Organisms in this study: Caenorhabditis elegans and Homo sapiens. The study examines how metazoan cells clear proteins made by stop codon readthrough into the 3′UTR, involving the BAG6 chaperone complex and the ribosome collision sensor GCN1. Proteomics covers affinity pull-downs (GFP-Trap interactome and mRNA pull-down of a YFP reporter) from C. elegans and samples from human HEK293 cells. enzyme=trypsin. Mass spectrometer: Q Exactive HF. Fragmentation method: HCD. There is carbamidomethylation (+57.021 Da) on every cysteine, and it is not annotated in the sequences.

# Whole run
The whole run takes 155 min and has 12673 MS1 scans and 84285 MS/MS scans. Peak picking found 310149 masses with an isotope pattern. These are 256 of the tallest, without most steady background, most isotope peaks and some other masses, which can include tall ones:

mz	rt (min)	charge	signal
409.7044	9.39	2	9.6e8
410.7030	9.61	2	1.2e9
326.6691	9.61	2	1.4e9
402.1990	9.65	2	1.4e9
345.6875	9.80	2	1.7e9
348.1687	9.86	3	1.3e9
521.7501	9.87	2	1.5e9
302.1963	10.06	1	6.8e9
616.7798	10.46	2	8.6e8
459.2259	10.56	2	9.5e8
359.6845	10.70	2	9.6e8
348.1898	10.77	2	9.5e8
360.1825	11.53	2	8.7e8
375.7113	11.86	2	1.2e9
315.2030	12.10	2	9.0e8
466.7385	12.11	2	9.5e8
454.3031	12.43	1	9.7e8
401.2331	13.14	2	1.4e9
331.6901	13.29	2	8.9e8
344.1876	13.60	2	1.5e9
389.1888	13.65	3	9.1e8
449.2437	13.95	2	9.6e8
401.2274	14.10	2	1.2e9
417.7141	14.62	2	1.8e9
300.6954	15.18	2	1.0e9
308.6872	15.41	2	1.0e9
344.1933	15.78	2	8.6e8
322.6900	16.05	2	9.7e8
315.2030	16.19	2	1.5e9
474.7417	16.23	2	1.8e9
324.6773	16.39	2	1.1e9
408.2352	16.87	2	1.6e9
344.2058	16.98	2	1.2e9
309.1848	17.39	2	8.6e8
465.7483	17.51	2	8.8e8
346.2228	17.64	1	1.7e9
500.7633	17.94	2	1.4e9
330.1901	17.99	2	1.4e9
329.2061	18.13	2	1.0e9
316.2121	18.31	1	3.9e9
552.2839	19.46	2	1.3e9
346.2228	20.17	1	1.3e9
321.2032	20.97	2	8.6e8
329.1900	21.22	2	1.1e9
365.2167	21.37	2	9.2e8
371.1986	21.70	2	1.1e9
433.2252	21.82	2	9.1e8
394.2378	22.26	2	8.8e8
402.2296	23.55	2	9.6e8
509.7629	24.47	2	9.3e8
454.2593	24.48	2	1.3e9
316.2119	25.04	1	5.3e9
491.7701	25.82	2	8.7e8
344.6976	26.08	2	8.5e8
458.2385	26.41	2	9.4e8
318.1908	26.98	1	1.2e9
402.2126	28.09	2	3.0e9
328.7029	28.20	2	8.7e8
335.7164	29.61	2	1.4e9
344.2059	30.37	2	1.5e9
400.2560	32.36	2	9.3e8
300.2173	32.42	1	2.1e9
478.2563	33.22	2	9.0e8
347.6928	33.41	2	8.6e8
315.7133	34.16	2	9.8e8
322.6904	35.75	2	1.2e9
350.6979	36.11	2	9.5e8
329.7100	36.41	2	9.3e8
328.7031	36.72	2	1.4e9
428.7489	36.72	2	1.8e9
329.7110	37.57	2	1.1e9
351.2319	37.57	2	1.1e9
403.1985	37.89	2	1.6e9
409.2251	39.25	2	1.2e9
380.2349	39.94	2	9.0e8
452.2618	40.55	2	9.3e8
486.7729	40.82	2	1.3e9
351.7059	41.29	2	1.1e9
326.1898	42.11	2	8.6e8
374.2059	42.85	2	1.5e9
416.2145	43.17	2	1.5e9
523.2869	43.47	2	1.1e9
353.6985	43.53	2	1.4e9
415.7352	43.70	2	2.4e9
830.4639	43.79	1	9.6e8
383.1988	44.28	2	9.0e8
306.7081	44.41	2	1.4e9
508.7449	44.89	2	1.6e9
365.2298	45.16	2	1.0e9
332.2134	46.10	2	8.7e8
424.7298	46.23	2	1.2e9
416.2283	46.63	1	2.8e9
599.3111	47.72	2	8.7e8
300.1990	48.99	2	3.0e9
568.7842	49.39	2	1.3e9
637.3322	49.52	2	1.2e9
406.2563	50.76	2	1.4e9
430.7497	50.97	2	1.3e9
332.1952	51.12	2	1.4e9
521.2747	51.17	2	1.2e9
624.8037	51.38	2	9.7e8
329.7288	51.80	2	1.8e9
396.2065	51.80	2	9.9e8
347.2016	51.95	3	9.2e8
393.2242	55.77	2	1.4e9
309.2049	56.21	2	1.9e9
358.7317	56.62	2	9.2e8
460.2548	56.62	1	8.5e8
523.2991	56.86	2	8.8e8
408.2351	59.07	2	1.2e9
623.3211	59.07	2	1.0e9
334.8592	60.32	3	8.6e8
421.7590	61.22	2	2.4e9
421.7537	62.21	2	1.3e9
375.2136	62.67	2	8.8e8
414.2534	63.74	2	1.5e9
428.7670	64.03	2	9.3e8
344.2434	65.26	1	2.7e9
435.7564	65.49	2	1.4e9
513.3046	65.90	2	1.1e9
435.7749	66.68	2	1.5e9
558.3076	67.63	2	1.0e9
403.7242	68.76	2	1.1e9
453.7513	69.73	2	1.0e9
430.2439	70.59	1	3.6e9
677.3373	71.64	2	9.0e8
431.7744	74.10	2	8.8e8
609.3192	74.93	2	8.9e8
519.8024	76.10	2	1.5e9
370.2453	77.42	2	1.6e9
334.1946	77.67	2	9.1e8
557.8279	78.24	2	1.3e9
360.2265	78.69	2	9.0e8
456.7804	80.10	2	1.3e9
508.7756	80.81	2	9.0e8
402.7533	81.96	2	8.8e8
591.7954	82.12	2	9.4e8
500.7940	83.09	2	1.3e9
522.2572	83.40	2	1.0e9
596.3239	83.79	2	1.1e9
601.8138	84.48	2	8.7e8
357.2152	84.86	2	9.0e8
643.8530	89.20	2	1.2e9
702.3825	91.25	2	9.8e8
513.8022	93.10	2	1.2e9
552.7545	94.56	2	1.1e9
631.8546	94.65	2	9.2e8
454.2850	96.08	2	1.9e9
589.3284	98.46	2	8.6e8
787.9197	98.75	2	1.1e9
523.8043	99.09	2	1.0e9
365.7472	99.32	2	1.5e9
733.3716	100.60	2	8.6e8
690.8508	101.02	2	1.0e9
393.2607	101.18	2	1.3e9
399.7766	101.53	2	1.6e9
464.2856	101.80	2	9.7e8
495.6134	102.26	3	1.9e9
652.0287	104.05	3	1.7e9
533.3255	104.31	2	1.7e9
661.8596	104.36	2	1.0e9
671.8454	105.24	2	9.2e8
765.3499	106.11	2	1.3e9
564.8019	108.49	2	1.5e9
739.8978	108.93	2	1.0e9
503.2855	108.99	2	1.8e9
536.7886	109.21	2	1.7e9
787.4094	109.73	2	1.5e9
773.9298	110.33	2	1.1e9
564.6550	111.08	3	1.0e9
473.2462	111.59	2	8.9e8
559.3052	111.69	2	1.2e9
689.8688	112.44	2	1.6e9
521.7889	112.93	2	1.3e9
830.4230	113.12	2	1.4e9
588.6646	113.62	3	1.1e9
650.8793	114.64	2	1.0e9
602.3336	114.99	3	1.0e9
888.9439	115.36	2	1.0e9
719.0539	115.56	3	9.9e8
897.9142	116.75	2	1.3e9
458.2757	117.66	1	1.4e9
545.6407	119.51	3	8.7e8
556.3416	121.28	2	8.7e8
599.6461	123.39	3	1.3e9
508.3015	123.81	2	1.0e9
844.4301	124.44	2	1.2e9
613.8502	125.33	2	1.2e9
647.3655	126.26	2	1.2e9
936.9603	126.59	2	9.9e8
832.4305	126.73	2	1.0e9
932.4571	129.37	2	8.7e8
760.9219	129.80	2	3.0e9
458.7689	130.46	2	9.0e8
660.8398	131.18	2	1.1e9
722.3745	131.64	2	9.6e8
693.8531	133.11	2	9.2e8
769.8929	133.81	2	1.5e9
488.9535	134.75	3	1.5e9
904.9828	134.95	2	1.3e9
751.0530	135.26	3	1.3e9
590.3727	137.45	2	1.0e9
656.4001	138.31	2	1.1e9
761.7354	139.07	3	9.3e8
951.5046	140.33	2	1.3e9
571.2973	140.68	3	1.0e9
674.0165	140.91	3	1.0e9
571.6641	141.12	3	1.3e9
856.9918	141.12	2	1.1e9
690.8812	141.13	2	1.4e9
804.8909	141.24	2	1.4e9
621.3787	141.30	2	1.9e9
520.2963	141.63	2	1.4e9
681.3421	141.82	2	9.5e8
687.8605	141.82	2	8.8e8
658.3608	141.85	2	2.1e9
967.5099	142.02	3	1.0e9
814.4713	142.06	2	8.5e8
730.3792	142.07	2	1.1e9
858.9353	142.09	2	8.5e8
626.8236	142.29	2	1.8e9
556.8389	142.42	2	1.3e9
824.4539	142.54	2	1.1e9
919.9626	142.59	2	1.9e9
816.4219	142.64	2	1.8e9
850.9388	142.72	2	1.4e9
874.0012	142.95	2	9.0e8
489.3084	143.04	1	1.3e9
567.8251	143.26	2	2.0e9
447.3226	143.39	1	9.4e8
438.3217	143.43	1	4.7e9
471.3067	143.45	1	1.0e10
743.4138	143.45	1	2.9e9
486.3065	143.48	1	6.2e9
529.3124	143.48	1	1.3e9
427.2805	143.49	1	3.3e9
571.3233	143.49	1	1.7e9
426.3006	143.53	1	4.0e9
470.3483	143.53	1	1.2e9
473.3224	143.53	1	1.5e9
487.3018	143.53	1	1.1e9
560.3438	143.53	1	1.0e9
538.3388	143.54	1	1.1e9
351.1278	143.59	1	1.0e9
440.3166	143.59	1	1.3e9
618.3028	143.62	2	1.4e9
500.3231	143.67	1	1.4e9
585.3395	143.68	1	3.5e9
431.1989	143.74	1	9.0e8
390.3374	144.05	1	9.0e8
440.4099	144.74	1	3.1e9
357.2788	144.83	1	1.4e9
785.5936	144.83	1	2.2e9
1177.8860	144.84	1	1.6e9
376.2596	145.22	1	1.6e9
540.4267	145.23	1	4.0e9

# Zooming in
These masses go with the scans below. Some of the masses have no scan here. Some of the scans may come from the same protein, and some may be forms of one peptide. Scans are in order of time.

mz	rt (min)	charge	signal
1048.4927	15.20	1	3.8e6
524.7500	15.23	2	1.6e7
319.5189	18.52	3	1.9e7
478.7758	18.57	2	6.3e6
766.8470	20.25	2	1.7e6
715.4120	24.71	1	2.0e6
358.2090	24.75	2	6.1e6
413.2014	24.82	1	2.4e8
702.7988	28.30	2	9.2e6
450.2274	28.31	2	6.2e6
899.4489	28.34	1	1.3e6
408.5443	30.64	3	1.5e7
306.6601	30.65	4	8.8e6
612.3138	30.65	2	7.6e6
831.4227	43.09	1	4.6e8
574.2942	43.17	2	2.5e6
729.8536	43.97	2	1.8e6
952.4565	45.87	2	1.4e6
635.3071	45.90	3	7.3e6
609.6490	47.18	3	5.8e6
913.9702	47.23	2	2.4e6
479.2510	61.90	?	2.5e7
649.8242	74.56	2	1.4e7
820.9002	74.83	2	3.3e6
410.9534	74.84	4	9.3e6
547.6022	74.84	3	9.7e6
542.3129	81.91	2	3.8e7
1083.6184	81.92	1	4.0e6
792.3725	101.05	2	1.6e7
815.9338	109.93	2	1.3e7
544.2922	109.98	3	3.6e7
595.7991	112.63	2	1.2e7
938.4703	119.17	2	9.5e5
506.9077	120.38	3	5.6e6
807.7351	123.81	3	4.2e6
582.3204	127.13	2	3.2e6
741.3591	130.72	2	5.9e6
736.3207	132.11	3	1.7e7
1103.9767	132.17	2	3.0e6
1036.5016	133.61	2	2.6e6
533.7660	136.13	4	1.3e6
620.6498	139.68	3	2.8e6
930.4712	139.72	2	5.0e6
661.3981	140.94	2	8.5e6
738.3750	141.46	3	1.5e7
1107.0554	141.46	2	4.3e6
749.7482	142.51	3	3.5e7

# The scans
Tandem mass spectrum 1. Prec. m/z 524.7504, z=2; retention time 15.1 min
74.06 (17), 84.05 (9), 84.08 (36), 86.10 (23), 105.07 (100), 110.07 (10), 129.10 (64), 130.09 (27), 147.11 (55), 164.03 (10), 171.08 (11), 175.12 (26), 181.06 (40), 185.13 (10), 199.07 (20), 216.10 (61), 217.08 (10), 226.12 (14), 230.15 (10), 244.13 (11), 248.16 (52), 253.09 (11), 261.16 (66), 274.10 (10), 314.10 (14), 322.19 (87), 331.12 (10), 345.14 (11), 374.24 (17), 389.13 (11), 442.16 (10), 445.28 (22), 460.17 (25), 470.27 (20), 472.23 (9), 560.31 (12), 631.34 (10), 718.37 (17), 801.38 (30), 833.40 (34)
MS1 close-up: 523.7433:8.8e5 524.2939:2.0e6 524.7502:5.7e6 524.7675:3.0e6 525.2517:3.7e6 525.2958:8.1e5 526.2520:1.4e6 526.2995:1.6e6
ID: SQDSADAINK
Assignment confidence: 99%
Ions assigned: y1 147.11, y2 261.16, y3 374.24, y4 445.28, y5 560.31, y6 631.34, y7 718.37, y8 833.40, b2 216.10, b3 331.12, y1-18 129.10, y1-17 130.09, y2-17 244.13, y9-18(2+) 472.23, b2-17 199.07, b3-17 314.10, internal DSA 274.10, internal SADA 345.14, internal DSAD 389.13, immonium Q-17 84.05, immonium K-17 84.08, immonium L/I 86.10

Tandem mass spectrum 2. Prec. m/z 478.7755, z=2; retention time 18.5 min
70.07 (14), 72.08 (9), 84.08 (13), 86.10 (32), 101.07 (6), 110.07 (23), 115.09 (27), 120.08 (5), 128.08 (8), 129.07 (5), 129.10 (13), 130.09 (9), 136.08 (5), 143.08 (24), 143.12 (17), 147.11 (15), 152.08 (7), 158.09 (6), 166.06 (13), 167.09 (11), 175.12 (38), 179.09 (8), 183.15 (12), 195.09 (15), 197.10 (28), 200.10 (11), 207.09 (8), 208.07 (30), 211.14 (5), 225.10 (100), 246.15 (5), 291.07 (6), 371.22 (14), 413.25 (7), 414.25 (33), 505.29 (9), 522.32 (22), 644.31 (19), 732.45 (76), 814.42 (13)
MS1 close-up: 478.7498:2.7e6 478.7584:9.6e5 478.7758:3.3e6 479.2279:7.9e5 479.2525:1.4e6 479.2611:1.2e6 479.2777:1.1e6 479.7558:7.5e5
ID: SHPIPIHR
Assignment confidence: 90%
Ions assigned: y1 175.12, y4 522.32, y6 732.45, b2 225.10, y1-17 158.09, y4-17 505.29, b2-18 207.09, a2 197.10, internal PI-28 183.15, internal PI 211.14, immonium P 70.07, immonium L/I 86.10, immonium H 110.07

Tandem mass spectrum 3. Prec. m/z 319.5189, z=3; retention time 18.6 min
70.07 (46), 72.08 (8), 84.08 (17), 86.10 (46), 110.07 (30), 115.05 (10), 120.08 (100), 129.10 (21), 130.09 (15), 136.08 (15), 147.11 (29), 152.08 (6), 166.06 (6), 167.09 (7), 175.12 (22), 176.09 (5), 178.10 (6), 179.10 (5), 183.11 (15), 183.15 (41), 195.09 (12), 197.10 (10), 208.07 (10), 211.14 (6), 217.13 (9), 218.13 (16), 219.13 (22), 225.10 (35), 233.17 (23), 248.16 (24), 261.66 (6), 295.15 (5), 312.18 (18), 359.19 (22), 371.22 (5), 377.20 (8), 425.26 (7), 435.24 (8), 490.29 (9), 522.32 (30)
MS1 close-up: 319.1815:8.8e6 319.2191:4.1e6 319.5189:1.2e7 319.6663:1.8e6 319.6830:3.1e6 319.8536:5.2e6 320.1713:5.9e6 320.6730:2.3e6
The same neutral mass as scan 2, at another charge and at about the same time. Recurring here: scan 2's b2, y1 and y4.
ID: SHPIPIHR
Assignment confidence: 99%
Ions assigned: y1 175.12, y2 312.18, y3 425.26, y4 522.32, y4(2+) 261.66, b2 225.10, b4 435.24, y2-17 295.15, a2 197.10, immonium P 70.07, immonium L/I 86.10, immonium H 110.07

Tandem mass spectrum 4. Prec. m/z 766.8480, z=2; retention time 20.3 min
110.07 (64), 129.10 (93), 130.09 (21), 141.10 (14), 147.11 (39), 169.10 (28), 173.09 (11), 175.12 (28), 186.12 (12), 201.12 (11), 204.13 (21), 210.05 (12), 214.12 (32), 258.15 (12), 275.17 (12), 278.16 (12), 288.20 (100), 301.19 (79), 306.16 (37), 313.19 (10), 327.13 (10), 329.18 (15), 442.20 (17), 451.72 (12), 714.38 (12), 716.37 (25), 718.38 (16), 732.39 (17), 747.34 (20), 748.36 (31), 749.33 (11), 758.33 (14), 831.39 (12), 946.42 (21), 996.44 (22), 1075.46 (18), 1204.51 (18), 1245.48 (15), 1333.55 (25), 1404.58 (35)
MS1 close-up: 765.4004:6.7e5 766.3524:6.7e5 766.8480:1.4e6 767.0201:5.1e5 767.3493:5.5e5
ID: KAEEEDDAQNDIR
Assignment confidence: 99%
Ions assigned: y1 175.12, y2 288.20, y6 716.37, y7 831.39, y8 946.42, y9 1075.46, y10 1204.51, y11 1333.55, y12 1404.58, b3 329.18, b11 1245.48, a3 301.19, precursor-17(2+) 758.33

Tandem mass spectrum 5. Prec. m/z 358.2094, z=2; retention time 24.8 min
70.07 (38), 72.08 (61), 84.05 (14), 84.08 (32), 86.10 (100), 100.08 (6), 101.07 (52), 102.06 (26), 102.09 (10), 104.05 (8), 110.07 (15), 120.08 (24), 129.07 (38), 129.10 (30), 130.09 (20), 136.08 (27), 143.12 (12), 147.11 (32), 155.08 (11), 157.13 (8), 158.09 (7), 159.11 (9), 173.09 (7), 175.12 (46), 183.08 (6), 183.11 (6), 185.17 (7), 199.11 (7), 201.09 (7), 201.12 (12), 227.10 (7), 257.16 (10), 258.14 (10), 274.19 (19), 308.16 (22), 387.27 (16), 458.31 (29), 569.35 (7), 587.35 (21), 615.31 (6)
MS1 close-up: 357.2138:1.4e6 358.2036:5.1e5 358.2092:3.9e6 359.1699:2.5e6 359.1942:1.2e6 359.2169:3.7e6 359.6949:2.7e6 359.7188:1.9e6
ID: GAEAIVR
Assignment confidence: 98%
Ions assigned: y1 175.12, y2 274.19, y3 387.27, y4 458.31, y5 587.35, b2 129.07, y1-17 158.09, y2-17 257.16, y5-18 569.35, a2 101.07, internal AE-28 173.09, internal AE-18 183.08, internal AE 201.09, immonium V 72.08, immonium E-18 84.05, immonium L/I 86.10, immonium E 102.06

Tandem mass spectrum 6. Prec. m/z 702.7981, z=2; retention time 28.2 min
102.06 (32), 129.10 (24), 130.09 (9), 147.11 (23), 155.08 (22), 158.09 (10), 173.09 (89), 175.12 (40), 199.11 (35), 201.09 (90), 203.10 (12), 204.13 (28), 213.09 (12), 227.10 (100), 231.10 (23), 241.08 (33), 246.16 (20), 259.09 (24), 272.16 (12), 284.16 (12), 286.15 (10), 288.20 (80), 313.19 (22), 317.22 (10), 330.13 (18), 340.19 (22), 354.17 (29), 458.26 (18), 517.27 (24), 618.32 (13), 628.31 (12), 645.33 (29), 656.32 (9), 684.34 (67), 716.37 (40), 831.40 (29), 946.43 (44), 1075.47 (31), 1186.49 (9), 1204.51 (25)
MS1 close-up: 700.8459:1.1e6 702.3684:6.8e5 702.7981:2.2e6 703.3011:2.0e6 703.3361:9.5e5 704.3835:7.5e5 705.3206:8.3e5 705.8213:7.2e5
Compared with scan 4, the neutral mass is about 128.10 Da lighter. Shared peaks include scan 4's y1, y2, y6, y7, y8, y9 and y10. Shifted by that mass: scan 4's b3 to 201.09 (b2 here).
ID: AEEEDDAQNDIR
Assignment confidence: 99%
Ions assigned: y1 175.12, y2 288.20, y4 517.27, y5 645.33, y6 716.37, y7 831.40, y8 946.43, y9 1075.47, y10 1204.51, b2 201.09, b3 330.13, y1-17 158.09, y5-17 628.31, y10-18 1186.49, a2 173.09, internal EE-28 231.10, internal EE-18 241.08, internal EE 259.09, immonium E 102.06

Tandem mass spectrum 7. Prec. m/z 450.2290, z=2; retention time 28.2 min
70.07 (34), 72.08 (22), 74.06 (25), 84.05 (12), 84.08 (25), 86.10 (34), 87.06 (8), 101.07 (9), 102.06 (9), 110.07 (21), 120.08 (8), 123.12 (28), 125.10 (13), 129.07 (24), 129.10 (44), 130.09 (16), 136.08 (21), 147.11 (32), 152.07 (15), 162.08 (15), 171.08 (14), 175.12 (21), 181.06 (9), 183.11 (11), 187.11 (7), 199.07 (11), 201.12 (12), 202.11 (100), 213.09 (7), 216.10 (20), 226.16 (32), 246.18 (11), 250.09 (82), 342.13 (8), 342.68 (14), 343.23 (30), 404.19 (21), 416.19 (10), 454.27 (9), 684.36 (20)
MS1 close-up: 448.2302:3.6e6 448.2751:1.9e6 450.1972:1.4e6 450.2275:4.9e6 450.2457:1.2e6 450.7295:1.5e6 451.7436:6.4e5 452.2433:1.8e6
ID: TNPDEPKV
Assignment confidence: 90%
Ions assigned: y2 246.18, y3 343.23, y6 684.36, y6(2+) 342.68, b2 216.10, y4-18 454.27, b2-17 199.07, a1 74.06, internal PDE 342.13, immonium P 70.07, immonium V 72.08, immonium E-18 84.05, immonium K-17 84.08, immonium N 87.06, immonium E 102.06

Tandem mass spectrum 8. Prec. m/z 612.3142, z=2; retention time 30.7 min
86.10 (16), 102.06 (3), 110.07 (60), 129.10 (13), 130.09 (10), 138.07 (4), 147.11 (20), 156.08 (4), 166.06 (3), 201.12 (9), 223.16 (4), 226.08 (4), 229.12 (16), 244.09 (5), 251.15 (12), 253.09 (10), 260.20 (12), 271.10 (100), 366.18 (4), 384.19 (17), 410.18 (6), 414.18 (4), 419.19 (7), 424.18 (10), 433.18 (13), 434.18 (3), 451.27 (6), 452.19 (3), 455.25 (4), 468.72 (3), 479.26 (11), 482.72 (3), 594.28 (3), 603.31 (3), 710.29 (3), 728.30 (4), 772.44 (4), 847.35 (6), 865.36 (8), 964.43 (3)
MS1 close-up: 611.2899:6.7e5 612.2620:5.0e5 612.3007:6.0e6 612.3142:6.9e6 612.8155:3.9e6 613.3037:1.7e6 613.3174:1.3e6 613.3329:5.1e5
ID: ENAHFEHVIK
Assignment confidence: 99%
Ions assigned: y1 147.11, y2 260.20, y6 772.44, y7(2+) 455.25, b2 244.09, b4 452.19, b6 728.30, b7 865.36, b7(2+) 433.18, b8 964.43, b8(2+) 482.72, y1-18 129.10, y1-17 130.09, b2-18 226.08, b4-18 434.18, b6-18 710.29, b7-18 847.35, b7-18(2+) 424.18, a1 102.06, precursor-18(2+) 603.31, internal EHV 366.18, internal HFE 414.18, internal EHVI 479.26, immonium L/I 86.10, immonium H 110.07

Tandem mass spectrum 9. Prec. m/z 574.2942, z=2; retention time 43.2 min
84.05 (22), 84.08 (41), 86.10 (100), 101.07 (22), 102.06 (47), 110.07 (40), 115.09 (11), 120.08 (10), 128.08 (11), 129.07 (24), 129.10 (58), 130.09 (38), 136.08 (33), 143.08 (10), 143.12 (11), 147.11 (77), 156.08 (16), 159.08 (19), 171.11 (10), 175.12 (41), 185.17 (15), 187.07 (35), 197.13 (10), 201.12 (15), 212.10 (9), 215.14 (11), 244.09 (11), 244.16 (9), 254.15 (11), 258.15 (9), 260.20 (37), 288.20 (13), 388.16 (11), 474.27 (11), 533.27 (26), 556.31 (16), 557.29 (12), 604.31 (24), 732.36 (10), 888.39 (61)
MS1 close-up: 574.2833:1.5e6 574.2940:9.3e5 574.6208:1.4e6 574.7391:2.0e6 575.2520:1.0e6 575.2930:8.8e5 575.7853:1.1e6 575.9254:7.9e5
ID: no peptide assigned

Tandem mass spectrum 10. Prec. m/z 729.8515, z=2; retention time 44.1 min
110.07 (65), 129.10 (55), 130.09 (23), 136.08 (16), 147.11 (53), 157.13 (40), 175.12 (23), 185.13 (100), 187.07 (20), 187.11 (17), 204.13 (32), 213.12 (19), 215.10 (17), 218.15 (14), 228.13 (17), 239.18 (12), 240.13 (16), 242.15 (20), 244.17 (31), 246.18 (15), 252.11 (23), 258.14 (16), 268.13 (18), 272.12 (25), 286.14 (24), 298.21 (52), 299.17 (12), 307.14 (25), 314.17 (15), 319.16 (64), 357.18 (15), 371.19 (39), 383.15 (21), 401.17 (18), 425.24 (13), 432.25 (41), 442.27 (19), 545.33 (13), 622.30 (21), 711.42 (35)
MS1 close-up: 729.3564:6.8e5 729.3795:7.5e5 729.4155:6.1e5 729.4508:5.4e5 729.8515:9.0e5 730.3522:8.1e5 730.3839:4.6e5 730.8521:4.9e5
ID: LSTEHEGVEGLCK
Assignment confidence: 60%
Also possible: something unlisted, probability 40%
Ions assigned: y1 147.11, y2 307.14, y1-18 129.10, y1-17 130.09, immonium H 110.07

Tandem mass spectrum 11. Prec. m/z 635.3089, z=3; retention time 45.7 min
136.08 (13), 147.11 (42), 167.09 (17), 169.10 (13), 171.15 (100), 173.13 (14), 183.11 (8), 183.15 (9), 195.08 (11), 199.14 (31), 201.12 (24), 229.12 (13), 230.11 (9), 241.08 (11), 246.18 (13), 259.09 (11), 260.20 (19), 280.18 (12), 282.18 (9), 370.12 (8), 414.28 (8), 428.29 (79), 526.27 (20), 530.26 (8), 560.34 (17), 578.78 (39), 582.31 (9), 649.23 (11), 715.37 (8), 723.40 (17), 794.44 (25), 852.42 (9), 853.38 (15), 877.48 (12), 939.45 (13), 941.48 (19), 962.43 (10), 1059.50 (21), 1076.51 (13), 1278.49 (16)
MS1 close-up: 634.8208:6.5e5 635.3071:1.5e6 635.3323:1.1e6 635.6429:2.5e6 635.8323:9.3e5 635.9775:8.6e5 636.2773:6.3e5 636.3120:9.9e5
ID: VVEEEEIHSHGDDPALK
Assignment confidence: 99%
Ions assigned: y1 147.11, y2 260.20, y4 428.29, y8 852.42, y9 939.45, y10 1076.51, y15(2+) 853.38, b2 199.14, a2 171.15, internal PA 169.10, internal VE-28 201.12, internal VE 229.12, internal EE-18 241.08, internal EE 259.09, internal PAL 282.18

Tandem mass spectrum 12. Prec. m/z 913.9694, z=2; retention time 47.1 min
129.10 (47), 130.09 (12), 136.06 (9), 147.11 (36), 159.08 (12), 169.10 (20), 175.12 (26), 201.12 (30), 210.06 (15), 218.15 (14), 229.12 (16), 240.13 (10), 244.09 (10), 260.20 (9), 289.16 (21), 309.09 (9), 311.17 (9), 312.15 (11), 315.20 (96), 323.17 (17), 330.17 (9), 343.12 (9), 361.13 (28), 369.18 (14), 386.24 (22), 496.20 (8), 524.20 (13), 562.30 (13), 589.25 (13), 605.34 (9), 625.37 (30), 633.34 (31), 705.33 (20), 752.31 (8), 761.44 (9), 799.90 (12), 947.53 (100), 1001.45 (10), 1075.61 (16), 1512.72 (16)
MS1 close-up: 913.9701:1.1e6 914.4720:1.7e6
ID: EVTGSDYKPGPAPAAAPAK
Assignment confidence: 99%
Ions assigned: y1 147.11, y2 218.15, y3 315.20, y4 386.24, y7 625.37, y11 947.53, b2 229.12, b3 330.17, b6 589.25, b7 752.31, b16 1512.72, y1-18 129.10, y1-17 130.09, b3-18 312.15, b4-18 369.18, a2 201.12, internal TG 159.08, internal PA 169.10, internal APA 240.13, internal APAA 311.17, internal PGPA 323.17, internal TGSD 361.13

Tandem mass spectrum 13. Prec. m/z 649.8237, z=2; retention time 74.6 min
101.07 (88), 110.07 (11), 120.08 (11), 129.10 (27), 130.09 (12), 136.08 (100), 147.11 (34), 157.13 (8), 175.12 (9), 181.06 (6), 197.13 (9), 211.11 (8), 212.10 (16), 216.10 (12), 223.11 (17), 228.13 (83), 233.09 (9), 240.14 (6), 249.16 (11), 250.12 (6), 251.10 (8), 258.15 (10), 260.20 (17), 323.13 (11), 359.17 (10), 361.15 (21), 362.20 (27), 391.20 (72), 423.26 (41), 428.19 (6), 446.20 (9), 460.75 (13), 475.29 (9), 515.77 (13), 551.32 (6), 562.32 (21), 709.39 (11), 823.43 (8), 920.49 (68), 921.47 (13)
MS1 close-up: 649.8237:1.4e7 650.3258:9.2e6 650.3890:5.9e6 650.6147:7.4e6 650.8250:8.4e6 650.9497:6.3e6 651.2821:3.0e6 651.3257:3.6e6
ID: YSQPNFSLSQK
Assignment confidence: 99%
Ions assigned: y1 147.11, y3 362.20, y4 475.29, y5 562.32, y6 709.39, y7 823.43, y8 920.49, y8(2+) 460.75, b2 251.10, y1-18 129.10, y1-17 130.09, y2-17 258.15, y9-18(2+) 515.77, b2-18 233.09, b3-18 361.15, a2 223.11, internal PN 212.10, internal SQ 216.10, internal PNF 359.17, internal PNFS 446.20, immonium Q 101.07, immonium F 120.08, immonium Y 136.08

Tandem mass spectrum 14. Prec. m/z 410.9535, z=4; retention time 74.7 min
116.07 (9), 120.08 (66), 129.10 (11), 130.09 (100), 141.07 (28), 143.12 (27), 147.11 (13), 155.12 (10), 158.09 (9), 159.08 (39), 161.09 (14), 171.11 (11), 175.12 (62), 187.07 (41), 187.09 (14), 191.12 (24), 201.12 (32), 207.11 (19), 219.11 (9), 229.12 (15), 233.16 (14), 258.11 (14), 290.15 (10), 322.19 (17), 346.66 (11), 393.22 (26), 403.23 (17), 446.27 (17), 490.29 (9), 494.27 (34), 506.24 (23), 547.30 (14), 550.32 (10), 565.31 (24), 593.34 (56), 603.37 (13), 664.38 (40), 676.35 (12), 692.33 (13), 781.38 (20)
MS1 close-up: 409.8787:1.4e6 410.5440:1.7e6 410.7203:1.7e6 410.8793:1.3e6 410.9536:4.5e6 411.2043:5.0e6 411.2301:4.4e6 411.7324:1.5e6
ID: SLFAADSSGLSDPFAR
Assignment confidence: 90%
Ions assigned: y1 175.12, y3 393.22, b2 201.12, b7 692.33, y1-17 158.09, internal AAD 258.11, immonium F 120.08

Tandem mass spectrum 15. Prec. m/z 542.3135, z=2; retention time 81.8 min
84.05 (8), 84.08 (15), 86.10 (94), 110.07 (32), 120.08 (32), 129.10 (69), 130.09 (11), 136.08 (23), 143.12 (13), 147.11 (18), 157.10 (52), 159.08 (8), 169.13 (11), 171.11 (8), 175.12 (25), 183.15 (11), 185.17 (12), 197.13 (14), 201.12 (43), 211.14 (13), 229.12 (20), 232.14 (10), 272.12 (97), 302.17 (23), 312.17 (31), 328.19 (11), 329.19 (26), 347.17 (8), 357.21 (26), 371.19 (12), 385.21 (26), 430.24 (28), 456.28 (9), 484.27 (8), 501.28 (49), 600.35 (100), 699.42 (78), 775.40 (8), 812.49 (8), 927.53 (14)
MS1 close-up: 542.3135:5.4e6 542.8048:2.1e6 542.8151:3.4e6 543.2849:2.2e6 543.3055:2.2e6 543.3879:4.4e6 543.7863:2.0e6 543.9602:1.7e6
ID: GVDIVVATPGR
Assignment confidence: 99%
Ions assigned: y1 175.12, y2 232.14, y3 329.19, y4 430.24, y5 501.28, y6 600.35, y7 699.42, y8 812.49, y9 927.53, b2 157.10, b3 272.12, b4 385.21, b5 484.27, y3-17 312.17, a2 129.10, a4 357.21, a5 456.28, internal VA-28 143.12, internal VA 171.11, internal DI-28 201.12, internal DI 229.12, internal VDI 328.19, immonium L/I 86.10

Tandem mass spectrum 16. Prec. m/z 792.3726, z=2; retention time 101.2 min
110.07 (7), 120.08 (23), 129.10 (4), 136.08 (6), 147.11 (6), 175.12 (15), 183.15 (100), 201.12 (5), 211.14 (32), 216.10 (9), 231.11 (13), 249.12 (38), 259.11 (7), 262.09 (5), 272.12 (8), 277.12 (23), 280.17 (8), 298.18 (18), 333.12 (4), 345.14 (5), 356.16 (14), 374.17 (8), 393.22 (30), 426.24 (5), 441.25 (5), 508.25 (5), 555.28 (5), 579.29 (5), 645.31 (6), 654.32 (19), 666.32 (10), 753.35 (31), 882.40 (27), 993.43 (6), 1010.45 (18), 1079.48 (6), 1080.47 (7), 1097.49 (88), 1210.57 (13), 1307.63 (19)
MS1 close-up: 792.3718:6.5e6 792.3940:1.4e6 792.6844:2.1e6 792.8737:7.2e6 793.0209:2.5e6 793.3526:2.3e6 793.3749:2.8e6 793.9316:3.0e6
ID: EFPISQESSADAFR
Assignment confidence: 99%
Ions assigned: y1 175.12, y3 393.22, y4 508.25, y5 579.29, y6 666.32, y7 753.35, y8 882.40, y9 1010.45, y10 1097.49, y11 1210.57, y12 1307.63, y12(2+) 654.32, b2 277.12, b3 374.17, y9-17 993.43, y10-18 1079.48, y10-17 1080.47, y12-18(2+) 645.31, b2-18 259.11, b3-18 356.16, a2 249.12, internal PI-28 183.15, internal IS 201.12, internal PI 211.14, internal SQ 216.10, internal PIS-18 280.17, internal PIS 298.18, internal SQE 345.14, internal PISQ 426.24, internal PISQE 555.28, immonium F 120.08

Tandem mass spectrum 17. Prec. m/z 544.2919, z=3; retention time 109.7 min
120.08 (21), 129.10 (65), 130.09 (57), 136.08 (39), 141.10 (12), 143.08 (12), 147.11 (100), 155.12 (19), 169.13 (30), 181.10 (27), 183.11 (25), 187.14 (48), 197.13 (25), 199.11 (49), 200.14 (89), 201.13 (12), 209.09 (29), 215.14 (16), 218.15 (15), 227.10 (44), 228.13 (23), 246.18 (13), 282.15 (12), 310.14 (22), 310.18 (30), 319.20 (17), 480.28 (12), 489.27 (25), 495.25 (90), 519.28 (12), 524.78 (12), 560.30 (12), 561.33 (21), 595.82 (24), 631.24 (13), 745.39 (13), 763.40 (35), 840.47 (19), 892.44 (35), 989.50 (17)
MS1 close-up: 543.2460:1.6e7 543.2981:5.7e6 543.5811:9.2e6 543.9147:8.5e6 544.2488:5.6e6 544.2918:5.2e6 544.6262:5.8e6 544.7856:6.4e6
ID: EPTLAAAHNFVGLYK
Assignment confidence: 99%
Ions assigned: y1 147.11, y2 310.18, y4 480.28, y7 840.47, y8(2+) 489.27, y9(2+) 524.78, y10(2+) 560.30, y11(2+) 595.82, b2 227.10, y1-18 129.10, y1-17 130.09, b2-18 209.09, b3-18 310.14, a2 199.11, internal AA 143.08, internal TL-28 187.14, internal TL-18 197.13, internal TL 215.14, immonium F 120.08, immonium Y 136.08

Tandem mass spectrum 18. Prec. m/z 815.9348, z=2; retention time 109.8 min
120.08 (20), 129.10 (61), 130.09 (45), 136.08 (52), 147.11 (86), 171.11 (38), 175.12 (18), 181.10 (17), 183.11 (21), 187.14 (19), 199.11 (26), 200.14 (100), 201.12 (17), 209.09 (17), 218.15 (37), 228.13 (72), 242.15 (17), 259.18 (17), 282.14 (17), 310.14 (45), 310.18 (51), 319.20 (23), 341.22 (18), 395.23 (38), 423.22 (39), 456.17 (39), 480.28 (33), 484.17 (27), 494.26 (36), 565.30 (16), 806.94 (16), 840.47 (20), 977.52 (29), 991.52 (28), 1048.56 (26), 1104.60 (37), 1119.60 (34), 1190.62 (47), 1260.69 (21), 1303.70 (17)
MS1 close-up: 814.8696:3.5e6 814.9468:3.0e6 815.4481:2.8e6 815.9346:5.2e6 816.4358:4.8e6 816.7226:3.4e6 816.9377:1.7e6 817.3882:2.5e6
Same neutral mass as scan 17, at another charge and at about the same time. Shared peaks include that scan's y1, y2, y4 and y7.
ID: EPTLAAAHNFVGLYK
Assignment confidence: 99%
Ions assigned: y1 147.11, y2 310.18, y4 480.28, y7 840.47, y8 977.52, y9 1048.56, y10 1119.60, y11 1190.62, y1-18 129.10, y1-17 130.09, b2-18 209.09, b3-18 310.14, b4-18 423.22, b5-18 494.26, b6-18 565.30, a2 199.11, precursor-18(2+) 806.94, internal GL 171.11, immonium F 120.08, immonium Y 136.08

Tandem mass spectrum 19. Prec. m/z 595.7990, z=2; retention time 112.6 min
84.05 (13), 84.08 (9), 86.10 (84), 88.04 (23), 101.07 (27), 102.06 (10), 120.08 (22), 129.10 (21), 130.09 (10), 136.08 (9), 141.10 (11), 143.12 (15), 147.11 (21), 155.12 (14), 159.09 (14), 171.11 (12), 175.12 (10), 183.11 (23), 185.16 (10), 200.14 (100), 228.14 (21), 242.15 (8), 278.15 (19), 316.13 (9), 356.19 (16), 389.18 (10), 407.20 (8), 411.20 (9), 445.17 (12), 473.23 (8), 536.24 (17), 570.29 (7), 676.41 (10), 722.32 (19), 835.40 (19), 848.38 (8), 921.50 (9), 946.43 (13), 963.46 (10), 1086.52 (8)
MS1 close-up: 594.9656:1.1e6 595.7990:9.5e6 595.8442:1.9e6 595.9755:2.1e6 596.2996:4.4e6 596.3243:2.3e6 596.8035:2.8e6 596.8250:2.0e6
ID: NLQLWEEMK
Assignment confidence: 99%
Ions assigned: y1 147.11, y2 278.15, y3 407.20, y4 536.24, y5 722.32, y6 835.40, y7 963.46, b2 228.14, b3 356.19, y1-18 129.10, y1-17 130.09, y3-18 389.18, y7-17 946.43, y7-18(2+) 473.23, a2 200.14, internal LQ 242.15, internal WE 316.13, internal WEE 445.17, immonium E-18 84.05, immonium K-17 84.08, immonium L/I 86.10, immonium Q 101.07, immonium E 102.06, immonium W 159.09

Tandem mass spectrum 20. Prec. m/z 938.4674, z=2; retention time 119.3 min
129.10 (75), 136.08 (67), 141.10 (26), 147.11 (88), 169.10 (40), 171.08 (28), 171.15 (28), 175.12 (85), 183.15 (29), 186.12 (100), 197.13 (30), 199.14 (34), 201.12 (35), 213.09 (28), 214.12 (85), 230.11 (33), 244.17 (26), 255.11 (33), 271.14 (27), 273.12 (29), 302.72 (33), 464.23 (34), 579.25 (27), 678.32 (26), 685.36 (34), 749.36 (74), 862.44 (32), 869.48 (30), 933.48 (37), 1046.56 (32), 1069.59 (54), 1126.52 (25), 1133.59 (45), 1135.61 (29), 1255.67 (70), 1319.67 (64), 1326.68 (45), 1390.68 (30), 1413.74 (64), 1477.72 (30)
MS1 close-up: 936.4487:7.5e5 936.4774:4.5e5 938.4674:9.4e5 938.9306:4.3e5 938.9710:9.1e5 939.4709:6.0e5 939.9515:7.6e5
ID: NVGQSAGESLAIAVDM[+15.9949]AAR
Assignment confidence: 99%
Ions assigned: y1 175.12, y4 464.23, y5 579.25, y6 678.32, y7 749.36, y8 862.44, y9 933.48, y10 1046.56, y11 1133.59, y13 1319.67, y14 1390.68, y15 1477.72, b2 214.12, b3 271.14, y7-64 685.36, y9-64 869.48, y13-64 1255.67, a2 186.12, internal SL 201.12, internal GQS-18 255.11, internal GQS 273.12

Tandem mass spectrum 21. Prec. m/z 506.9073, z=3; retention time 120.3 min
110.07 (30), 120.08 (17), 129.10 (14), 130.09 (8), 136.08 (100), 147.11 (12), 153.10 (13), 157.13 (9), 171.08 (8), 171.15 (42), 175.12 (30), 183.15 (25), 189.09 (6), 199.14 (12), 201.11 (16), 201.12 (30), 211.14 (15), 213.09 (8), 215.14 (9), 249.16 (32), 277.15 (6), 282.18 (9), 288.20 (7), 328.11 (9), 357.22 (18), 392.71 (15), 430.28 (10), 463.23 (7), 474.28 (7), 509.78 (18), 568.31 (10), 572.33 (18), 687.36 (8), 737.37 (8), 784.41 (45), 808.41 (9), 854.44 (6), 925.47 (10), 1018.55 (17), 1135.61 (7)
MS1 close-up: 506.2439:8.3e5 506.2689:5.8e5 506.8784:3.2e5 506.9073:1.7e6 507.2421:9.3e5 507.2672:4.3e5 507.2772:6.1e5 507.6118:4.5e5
ID: YLDDPMPDFHLR
Assignment confidence: 99%
Ions assigned: y1 175.12, y2 288.20, y4 572.33, y5 687.36, y6 784.41, y6(2+) 392.71, b2 277.15, a2 249.16, internal DP 213.09, internal DDP 328.11, immonium H 110.07, immonium F 120.08, immonium Y 136.08

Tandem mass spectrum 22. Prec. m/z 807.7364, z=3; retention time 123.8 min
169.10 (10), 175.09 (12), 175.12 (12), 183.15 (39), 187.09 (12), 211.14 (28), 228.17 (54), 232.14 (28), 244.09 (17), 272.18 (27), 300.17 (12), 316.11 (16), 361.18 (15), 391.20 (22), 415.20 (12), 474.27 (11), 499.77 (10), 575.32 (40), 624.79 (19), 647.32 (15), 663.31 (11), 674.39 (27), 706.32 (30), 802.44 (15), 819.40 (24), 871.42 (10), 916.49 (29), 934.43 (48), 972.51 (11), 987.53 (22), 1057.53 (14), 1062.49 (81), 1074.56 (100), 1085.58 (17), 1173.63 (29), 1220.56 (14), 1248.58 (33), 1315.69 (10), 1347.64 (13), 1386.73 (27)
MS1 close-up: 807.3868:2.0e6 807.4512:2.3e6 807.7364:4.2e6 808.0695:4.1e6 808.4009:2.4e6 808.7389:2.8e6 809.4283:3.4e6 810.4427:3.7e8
ID: REQYEIDQWVSANQVTLEGR
Assignment confidence: 99%
Ions assigned: y1 175.12, y2 232.14, y3 361.18, y4 474.27, y5 575.32, y6 674.39, y7 802.44, y8 916.49, y9 987.53, y10 1074.56, y11 1173.63, b5 706.32, b6 819.40, b7 934.43, b8 1062.49, b9 1248.58, b9(2+) 624.79, b10 1347.64, y10-17 1057.53, internal DQ 244.09

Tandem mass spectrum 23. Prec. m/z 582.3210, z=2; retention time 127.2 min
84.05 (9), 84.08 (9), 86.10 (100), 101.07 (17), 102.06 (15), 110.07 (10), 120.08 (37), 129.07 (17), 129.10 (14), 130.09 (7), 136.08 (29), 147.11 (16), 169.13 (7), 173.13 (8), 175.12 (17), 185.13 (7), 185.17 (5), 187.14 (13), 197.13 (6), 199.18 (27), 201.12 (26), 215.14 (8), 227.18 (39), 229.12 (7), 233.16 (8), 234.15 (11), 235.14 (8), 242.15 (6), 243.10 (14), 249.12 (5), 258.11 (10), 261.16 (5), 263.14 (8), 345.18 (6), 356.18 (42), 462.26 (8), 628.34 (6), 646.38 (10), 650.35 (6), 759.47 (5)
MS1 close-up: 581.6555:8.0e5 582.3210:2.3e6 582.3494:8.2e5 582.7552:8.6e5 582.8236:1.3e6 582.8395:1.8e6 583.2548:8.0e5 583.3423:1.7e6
ID: GAEFLALVESK
Assignment confidence: 99%
Ions assigned: y1 147.11, y2 234.15, y4 462.26, y6 646.38, y7 759.47, b2 129.07, b3 258.11, y1-18 129.10, y1-17 130.09, y3-18 345.18, a2 101.07, internal LA 185.13, internal VE-28 201.12, internal VE 229.12, internal FL-28 233.16, internal FL 261.16, immonium E-18 84.05, immonium K-17 84.08, immonium L/I 86.10, immonium E 102.06, immonium F 120.08

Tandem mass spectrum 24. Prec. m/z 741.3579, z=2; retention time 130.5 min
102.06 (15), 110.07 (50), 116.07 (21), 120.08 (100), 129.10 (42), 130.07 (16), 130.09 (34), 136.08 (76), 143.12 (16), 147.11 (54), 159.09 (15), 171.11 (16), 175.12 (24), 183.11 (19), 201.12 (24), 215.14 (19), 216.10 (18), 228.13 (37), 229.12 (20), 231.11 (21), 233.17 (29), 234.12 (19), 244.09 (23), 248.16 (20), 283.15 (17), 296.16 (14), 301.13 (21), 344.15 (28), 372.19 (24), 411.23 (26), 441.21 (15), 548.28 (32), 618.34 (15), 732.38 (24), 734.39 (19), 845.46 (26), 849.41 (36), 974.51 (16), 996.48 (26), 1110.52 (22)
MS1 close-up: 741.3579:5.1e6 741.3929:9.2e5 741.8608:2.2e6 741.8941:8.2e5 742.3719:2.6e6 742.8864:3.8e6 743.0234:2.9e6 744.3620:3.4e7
ID: [-17.0265]-QFINFDSVHYTK
Assignment confidence: 99%
Ions assigned: y1 147.11, y2 248.16, y3 411.23, y4 548.28, y6 734.39, y7 849.41, y8 996.48, y9 1110.52, b3 372.19, y1-18 129.10, y1-17 130.09, a2 231.11, internal IN 228.13, internal HY 301.13, immonium H 110.07, immonium F 120.08, immonium Y 136.08

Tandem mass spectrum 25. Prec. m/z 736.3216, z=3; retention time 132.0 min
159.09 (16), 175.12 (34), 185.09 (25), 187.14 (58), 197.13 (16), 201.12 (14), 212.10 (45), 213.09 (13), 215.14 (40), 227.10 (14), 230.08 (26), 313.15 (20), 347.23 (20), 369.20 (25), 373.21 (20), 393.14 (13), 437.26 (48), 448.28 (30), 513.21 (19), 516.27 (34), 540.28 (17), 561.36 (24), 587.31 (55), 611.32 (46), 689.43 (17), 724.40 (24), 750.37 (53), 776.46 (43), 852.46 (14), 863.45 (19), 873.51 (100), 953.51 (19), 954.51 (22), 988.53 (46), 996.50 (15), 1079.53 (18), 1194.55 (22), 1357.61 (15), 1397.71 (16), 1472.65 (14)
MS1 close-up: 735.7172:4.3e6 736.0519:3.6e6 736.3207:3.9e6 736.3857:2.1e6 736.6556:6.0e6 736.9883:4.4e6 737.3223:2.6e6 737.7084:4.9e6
ID: SSYPNWDYDSELYAFGHR
Assignment confidence: 99%
Ions assigned: y1 175.12, y3 369.20, y4 516.27, y5 587.31, y6 750.37, y7 863.45, y9 1079.53, y10 1194.55, y11 1357.61, y12 1472.65, immonium W 159.09
Likely co-fragmented peptide: LTGTLEGHTGWVTQIATYTR/3 at m/z 735.72, with b2 215.14, b4 373.21, y4 540.28, y5 611.32, y6 724.40, y7 852.46, y8 953.51

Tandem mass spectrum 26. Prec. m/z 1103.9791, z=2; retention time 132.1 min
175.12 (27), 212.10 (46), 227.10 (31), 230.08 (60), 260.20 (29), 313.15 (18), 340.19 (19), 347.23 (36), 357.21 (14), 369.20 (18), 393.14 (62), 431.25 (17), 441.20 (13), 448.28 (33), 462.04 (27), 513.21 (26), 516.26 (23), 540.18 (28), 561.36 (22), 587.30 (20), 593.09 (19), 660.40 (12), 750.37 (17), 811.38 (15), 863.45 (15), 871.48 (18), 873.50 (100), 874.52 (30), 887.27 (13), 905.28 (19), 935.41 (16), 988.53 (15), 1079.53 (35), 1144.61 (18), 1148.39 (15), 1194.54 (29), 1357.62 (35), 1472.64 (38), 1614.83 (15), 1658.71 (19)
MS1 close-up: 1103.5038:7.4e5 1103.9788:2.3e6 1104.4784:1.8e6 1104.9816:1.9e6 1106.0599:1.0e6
The same neutral mass as scan 25, in a different charge state and at about the same time. The peaks in common include that scan's y4, y5, y6, y7, y9, y10, y11 and y12.
ID: SSYPNWDYDSELYAFGHR
Assignment confidence: 99%
Ions assigned: y1 175.12, y3 369.20, y4 516.26, y5 587.30, y6 750.37, y7 863.45, y9 1079.53, y10 1194.54, y11 1357.62, y12 1472.64, y13 1658.71, y15(2+) 935.41, internal PNWD 513.21

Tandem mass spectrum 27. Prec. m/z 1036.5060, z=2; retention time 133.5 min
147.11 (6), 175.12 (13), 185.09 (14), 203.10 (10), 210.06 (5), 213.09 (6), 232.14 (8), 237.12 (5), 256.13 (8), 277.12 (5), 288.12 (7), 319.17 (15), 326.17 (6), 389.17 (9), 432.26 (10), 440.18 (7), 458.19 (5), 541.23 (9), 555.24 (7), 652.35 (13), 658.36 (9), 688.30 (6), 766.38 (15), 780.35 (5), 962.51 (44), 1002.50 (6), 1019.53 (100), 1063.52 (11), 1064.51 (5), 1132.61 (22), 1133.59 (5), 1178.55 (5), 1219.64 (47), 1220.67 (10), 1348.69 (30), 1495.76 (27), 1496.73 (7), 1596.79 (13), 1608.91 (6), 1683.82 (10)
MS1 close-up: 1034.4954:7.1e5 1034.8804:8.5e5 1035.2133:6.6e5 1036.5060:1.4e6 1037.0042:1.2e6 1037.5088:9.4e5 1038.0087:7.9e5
ID: TTADSTFESLGPVNGYLSGR
Assignment confidence: 99%
Ions assigned: y1 175.12, y2 232.14, y3 319.17, y4 432.26, y6 652.35, y7 766.38, y9 962.51, y10 1019.53, y11 1132.61, y12 1219.64, y13 1348.69, y14 1495.76, y15 1596.79, y16 1683.82, b2 203.10, b4 389.17, y10-17 1002.50, b2-18 185.09, b3-18 256.13, b5-18 458.19, internal FE 277.12, internal TAD 288.12

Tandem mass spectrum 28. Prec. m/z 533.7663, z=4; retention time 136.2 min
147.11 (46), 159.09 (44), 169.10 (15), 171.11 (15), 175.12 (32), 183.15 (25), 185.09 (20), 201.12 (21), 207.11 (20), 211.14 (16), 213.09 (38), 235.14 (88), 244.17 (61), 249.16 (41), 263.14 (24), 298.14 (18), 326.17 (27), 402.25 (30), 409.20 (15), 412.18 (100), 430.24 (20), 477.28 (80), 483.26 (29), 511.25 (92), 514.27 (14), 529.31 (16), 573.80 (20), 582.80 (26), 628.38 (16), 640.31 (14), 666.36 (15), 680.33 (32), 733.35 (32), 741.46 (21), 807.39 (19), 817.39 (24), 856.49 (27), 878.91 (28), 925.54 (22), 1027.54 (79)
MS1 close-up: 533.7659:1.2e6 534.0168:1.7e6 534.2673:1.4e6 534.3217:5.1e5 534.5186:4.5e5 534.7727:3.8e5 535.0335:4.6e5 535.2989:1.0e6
ID: VYLGSFWDHPLHYDLNR
Assignment confidence: 99%
Ions assigned: y1 175.12, y3 402.25, y5 680.33, y6 817.39, y6(2+) 409.20, y8 1027.54, y8(2+) 514.27, y9(2+) 582.80, y10(2+) 640.31, y11(2+) 733.35, y14(2+) 878.91, b2 263.14, y9-18(2+) 573.80, a2 235.14, immonium W 159.09
Likely co-fragmented peptide: LPDIVVWPK/2 at m/z 533.82, with y1 147.11, b2 211.14, y2 244.17, b3 326.17, y3 430.24, y4 529.31, y5 628.38, y6 741.46, y7 856.49

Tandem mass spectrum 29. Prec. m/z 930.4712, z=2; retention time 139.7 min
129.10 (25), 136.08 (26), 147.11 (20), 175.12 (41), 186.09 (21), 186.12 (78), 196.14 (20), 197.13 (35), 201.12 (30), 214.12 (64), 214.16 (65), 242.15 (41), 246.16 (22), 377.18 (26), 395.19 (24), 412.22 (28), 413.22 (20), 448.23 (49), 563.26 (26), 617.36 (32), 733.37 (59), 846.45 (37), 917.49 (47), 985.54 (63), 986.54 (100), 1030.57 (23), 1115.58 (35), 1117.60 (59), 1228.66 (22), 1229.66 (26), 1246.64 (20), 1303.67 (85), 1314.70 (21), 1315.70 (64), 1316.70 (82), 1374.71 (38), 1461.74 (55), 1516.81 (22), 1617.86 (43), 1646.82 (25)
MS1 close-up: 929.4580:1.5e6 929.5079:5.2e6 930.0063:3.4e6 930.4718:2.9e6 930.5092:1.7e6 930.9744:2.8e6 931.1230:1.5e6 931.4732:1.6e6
Against scan 20, this peptide measures about 15.99 Da lighter. Recurring here: scan 20's b2 and y1. Shifted by that mass: scan 20's y4 to 448.23, y5 to 563.26, y7 to 733.37, y8 to 846.45, y9 to 917.49.
ID: NVGQSAGESLAIAVDMAAR
Assignment confidence: 99%
Ions assigned: y1 175.12, y2 246.16, y4 448.23, y5 563.26, y7 733.37, y8 846.45, y9 917.49, y10 1030.57, y11 1117.60, y12 1246.64, y13 1303.67, y14 1374.71, y15 1461.74, y17 1646.82, b2 214.12, a2 186.12, internal GQ 186.09, internal SL 201.12

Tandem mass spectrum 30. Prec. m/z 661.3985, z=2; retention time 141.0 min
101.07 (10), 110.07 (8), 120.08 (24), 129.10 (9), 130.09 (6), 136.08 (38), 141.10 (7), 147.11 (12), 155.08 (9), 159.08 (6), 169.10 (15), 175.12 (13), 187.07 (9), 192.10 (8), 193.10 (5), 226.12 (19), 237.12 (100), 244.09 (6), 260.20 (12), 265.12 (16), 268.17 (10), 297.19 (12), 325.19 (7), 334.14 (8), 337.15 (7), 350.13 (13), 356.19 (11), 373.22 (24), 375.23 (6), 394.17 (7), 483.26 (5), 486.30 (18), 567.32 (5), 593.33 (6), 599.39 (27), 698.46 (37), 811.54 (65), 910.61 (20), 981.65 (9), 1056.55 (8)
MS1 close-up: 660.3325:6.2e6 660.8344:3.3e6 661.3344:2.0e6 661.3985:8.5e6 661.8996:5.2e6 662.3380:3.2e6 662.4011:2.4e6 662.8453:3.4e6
ID: GEGPAVLVLLPTR
Assignment confidence: 99%
Ions assigned: y1 175.12, y3 373.22, y4 486.30, y5 599.39, y6 698.46, y7 811.54, y8 910.61, y9 981.65, b2 187.07, b3 244.09, y3-17 356.19, b5-18 394.17, a2 159.08, internal GPA 226.12, internal PAV 268.17, internal GPAV 325.19

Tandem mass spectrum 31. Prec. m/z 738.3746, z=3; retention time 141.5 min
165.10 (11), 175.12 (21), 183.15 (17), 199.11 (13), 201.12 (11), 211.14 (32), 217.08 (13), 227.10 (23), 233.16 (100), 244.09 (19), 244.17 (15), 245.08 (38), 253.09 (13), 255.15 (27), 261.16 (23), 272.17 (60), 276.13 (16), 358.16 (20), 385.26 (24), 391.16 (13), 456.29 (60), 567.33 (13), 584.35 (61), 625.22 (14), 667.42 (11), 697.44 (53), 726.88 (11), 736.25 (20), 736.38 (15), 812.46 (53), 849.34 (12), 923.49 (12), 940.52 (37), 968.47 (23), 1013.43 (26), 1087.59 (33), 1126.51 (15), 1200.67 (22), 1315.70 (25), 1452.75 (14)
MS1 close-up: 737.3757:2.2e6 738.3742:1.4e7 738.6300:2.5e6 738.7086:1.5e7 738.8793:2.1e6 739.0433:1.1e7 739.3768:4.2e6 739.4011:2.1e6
ID: LFQDEQHDLFQDLQALPR
Assignment confidence: 99%
Ions assigned: y1 175.12, y2 272.17, y3 385.26, y4 456.29, y5 584.35, y6 697.44, y7 812.46, y8 940.52, y9 1087.59, y10 1200.67, y11 1315.70, y12(2+) 726.88, b2 261.16, b8 1013.43, b9 1126.51, y2-17 255.15, y5-17 567.33, y8-17 923.49, y16-17(2+) 968.47, a2 233.16, internal LP-28 183.15, internal LP 211.14, internal DE-28 217.08, internal QD 244.09, internal DE 245.08, internal HD 253.09, internal FQ 276.13, internal FQD 391.16

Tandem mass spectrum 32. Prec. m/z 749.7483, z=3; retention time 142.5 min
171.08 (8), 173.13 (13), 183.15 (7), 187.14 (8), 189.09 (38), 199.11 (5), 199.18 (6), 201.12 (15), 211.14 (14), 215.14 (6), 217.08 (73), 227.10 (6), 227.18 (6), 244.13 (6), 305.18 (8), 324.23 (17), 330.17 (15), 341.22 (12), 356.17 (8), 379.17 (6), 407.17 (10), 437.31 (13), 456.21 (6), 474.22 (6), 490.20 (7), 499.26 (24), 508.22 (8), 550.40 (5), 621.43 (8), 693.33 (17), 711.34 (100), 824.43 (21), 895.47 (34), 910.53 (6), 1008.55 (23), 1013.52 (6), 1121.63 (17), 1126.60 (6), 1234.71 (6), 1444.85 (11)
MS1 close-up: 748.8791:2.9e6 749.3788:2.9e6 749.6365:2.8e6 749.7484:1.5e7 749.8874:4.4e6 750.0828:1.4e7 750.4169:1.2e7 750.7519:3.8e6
ID: SELSGVETPLLLIAIPDGHTGK
Assignment confidence: 99%
Ions assigned: y3 305.18, y5 499.26, y7 711.34, y7(2+) 356.17, y8 824.43, y9 895.47, y10 1008.55, y11 1121.63, y12 1234.71, y14 1444.85, b2 217.08, b3 330.17, b5 474.22, b10 1013.52, b11 1126.60, y7-18 693.33, b5-18 456.21, a2 189.09, internal LS-28 173.13, internal PL-28 183.15, internal TP 199.11, internal LL-28 199.18, internal LS 201.12, internal PL 211.14, internal LL 227.18, internal SGV 244.13, internal PLL 324.23, internal PDGH 407.17, internal PLLL 437.31, internal PDGHT 508.22, internal PLLLI 550.40, internal PLLLIA 621.43

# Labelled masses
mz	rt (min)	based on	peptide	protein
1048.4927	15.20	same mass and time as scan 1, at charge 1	SQDSADAINK	ears-1
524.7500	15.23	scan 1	SQDSADAINK	ears-1
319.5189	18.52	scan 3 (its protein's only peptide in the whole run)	SHPIPIHR	LITAF domain-containing protein (Q56VY4) (rests on one peptide)
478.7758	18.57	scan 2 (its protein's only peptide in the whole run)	SHPIPIHR	LITAF domain-containing protein (Q56VY4) (rests on one peptide)
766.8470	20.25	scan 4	KAEEEDDAQNDIR	ZK512.2
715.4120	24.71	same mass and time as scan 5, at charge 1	GAEAIVR	mca-1
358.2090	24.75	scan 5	GAEAIVR	mca-1
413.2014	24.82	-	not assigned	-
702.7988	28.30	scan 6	AEEEDDAQNDIR	ZK512.2
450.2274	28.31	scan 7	TNPDEPKV	abts-1
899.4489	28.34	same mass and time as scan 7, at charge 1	TNPDEPKV	abts-1
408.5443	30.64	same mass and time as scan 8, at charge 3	ENAHFEHVIK	ears-1
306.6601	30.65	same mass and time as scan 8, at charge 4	ENAHFEHVIK	ears-1
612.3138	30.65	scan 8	ENAHFEHVIK	ears-1
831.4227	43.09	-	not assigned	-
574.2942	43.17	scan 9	not assigned	-
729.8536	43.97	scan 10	LSTEHEGVEGLCK (uncertain)	mca-1, if the peptide is right
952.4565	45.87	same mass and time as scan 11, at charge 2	VVEEEEIHSHGDDPALK	abts-1
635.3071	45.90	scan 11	VVEEEEIHSHGDDPALK	abts-1
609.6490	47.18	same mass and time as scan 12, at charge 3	EVTGSDYKPGPAPAAAPAK	ears-1
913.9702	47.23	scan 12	EVTGSDYKPGPAPAAAPAK	ears-1
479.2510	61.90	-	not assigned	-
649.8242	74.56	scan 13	YSQPNFSLSQK	mrpl-44
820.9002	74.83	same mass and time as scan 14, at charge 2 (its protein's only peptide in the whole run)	SLFAADSSGLSDPFAR	OTOF (rests on one peptide)
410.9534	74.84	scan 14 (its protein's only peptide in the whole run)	SLFAADSSGLSDPFAR	OTOF (rests on one peptide)
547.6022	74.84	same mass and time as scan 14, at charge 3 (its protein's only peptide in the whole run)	SLFAADSSGLSDPFAR	OTOF (rests on one peptide)
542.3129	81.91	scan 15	GVDIVVATPGR	ddx-17
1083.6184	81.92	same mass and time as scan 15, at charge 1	GVDIVVATPGR	ddx-17
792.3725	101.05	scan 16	EFPISQESSADAFR	mrpl-44
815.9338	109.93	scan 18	EPTLAAAHNFVGLYK	ears-1
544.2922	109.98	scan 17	EPTLAAAHNFVGLYK	ears-1
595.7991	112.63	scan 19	NLQLWEEMK	ears-1
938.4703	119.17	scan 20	NVGQSAGESLAIAVDM[+15.9949]AAR	mrpl-44
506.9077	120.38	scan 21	YLDDPMPDFHLR	abts-1
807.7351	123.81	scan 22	REQYEIDQWVSANQVTLEGR	ddx-17
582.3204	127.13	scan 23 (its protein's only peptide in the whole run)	GAEFLALVESK	prp-31 (rests on one peptide)
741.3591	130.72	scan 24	[-17.0265]-QFINFDSVHYTK	ears-1
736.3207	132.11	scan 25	SSYPNWDYDSELYAFGHR	mrpl-44
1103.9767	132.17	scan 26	SSYPNWDYDSELYAFGHR	mrpl-44
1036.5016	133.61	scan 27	TTADSTFESLGPVNGYLSGR	Receptor-mediated endocytosis 1 isoform II (Q7KFZ3)
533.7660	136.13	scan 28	VYLGSFWDHPLHYDLNR	Receptor-mediated endocytosis 1 isoform II (Q7KFZ3)
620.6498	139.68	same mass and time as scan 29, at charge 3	NVGQSAGESLAIAVDMAAR	mrpl-44
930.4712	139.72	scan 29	NVGQSAGESLAIAVDMAAR	mrpl-44
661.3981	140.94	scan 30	GEGPAVLVLLPTR	ddx-17
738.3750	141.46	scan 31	LFQDEQHDLFQDLQALPR	Receptor-mediated endocytosis 1 isoform II (Q7KFZ3)
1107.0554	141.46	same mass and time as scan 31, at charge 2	LFQDEQHDLFQDLQALPR	Receptor-mediated endocytosis 1 isoform II (Q7KFZ3)
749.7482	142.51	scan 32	SELSGVETPLLLIAIPDGHTGK	ears-1

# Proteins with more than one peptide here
- Scans 1, 8, 12, 17, 18, 19, 24 and 32: 7 peptides of glutamate--tRNA ligase (ears-1, Q23315). These scans cover residues 147-161, 240-249, 315-323, 642-653, 687-708, 985-1003 and 1110-1119 of its 1149 residues.
- Scans 4 and 6: 2 peptides of Probable ATP-dependent RNA helicase DDX55 homolog (ZK512.2, P34640). These scans cover residues 547-559 of its 578 residues.
- Scans 7, 11 and 21: 3 peptides of Anion exchange protein (abts-1, B3WFV9). These scans cover residues 476-492, 1053-1064 and 1208-1215 of its 1215 residues.
- Scans 13, 16, 20, 25, 26 and 29: 4 peptides of Large ribosomal subunit protein mL44 (mrpl-44, P34384). These scans cover residues 50-67, 172-185, 266-284 and 313-323 of its 394 residues.
- Scans 15, 22 and 30: 3 peptides of RNA helicase (ddx-17, Q9XUW5). These scans cover residues 104-123, 200-212 and 252-262 of its 561 residues.
- Scans 27, 28 and 31: 3 peptides of Receptor-mediated endocytosis 1 isoform II (Q7KFZ3). These scans cover residues 532-548, 550-567 and 735-754 of its 835 residues.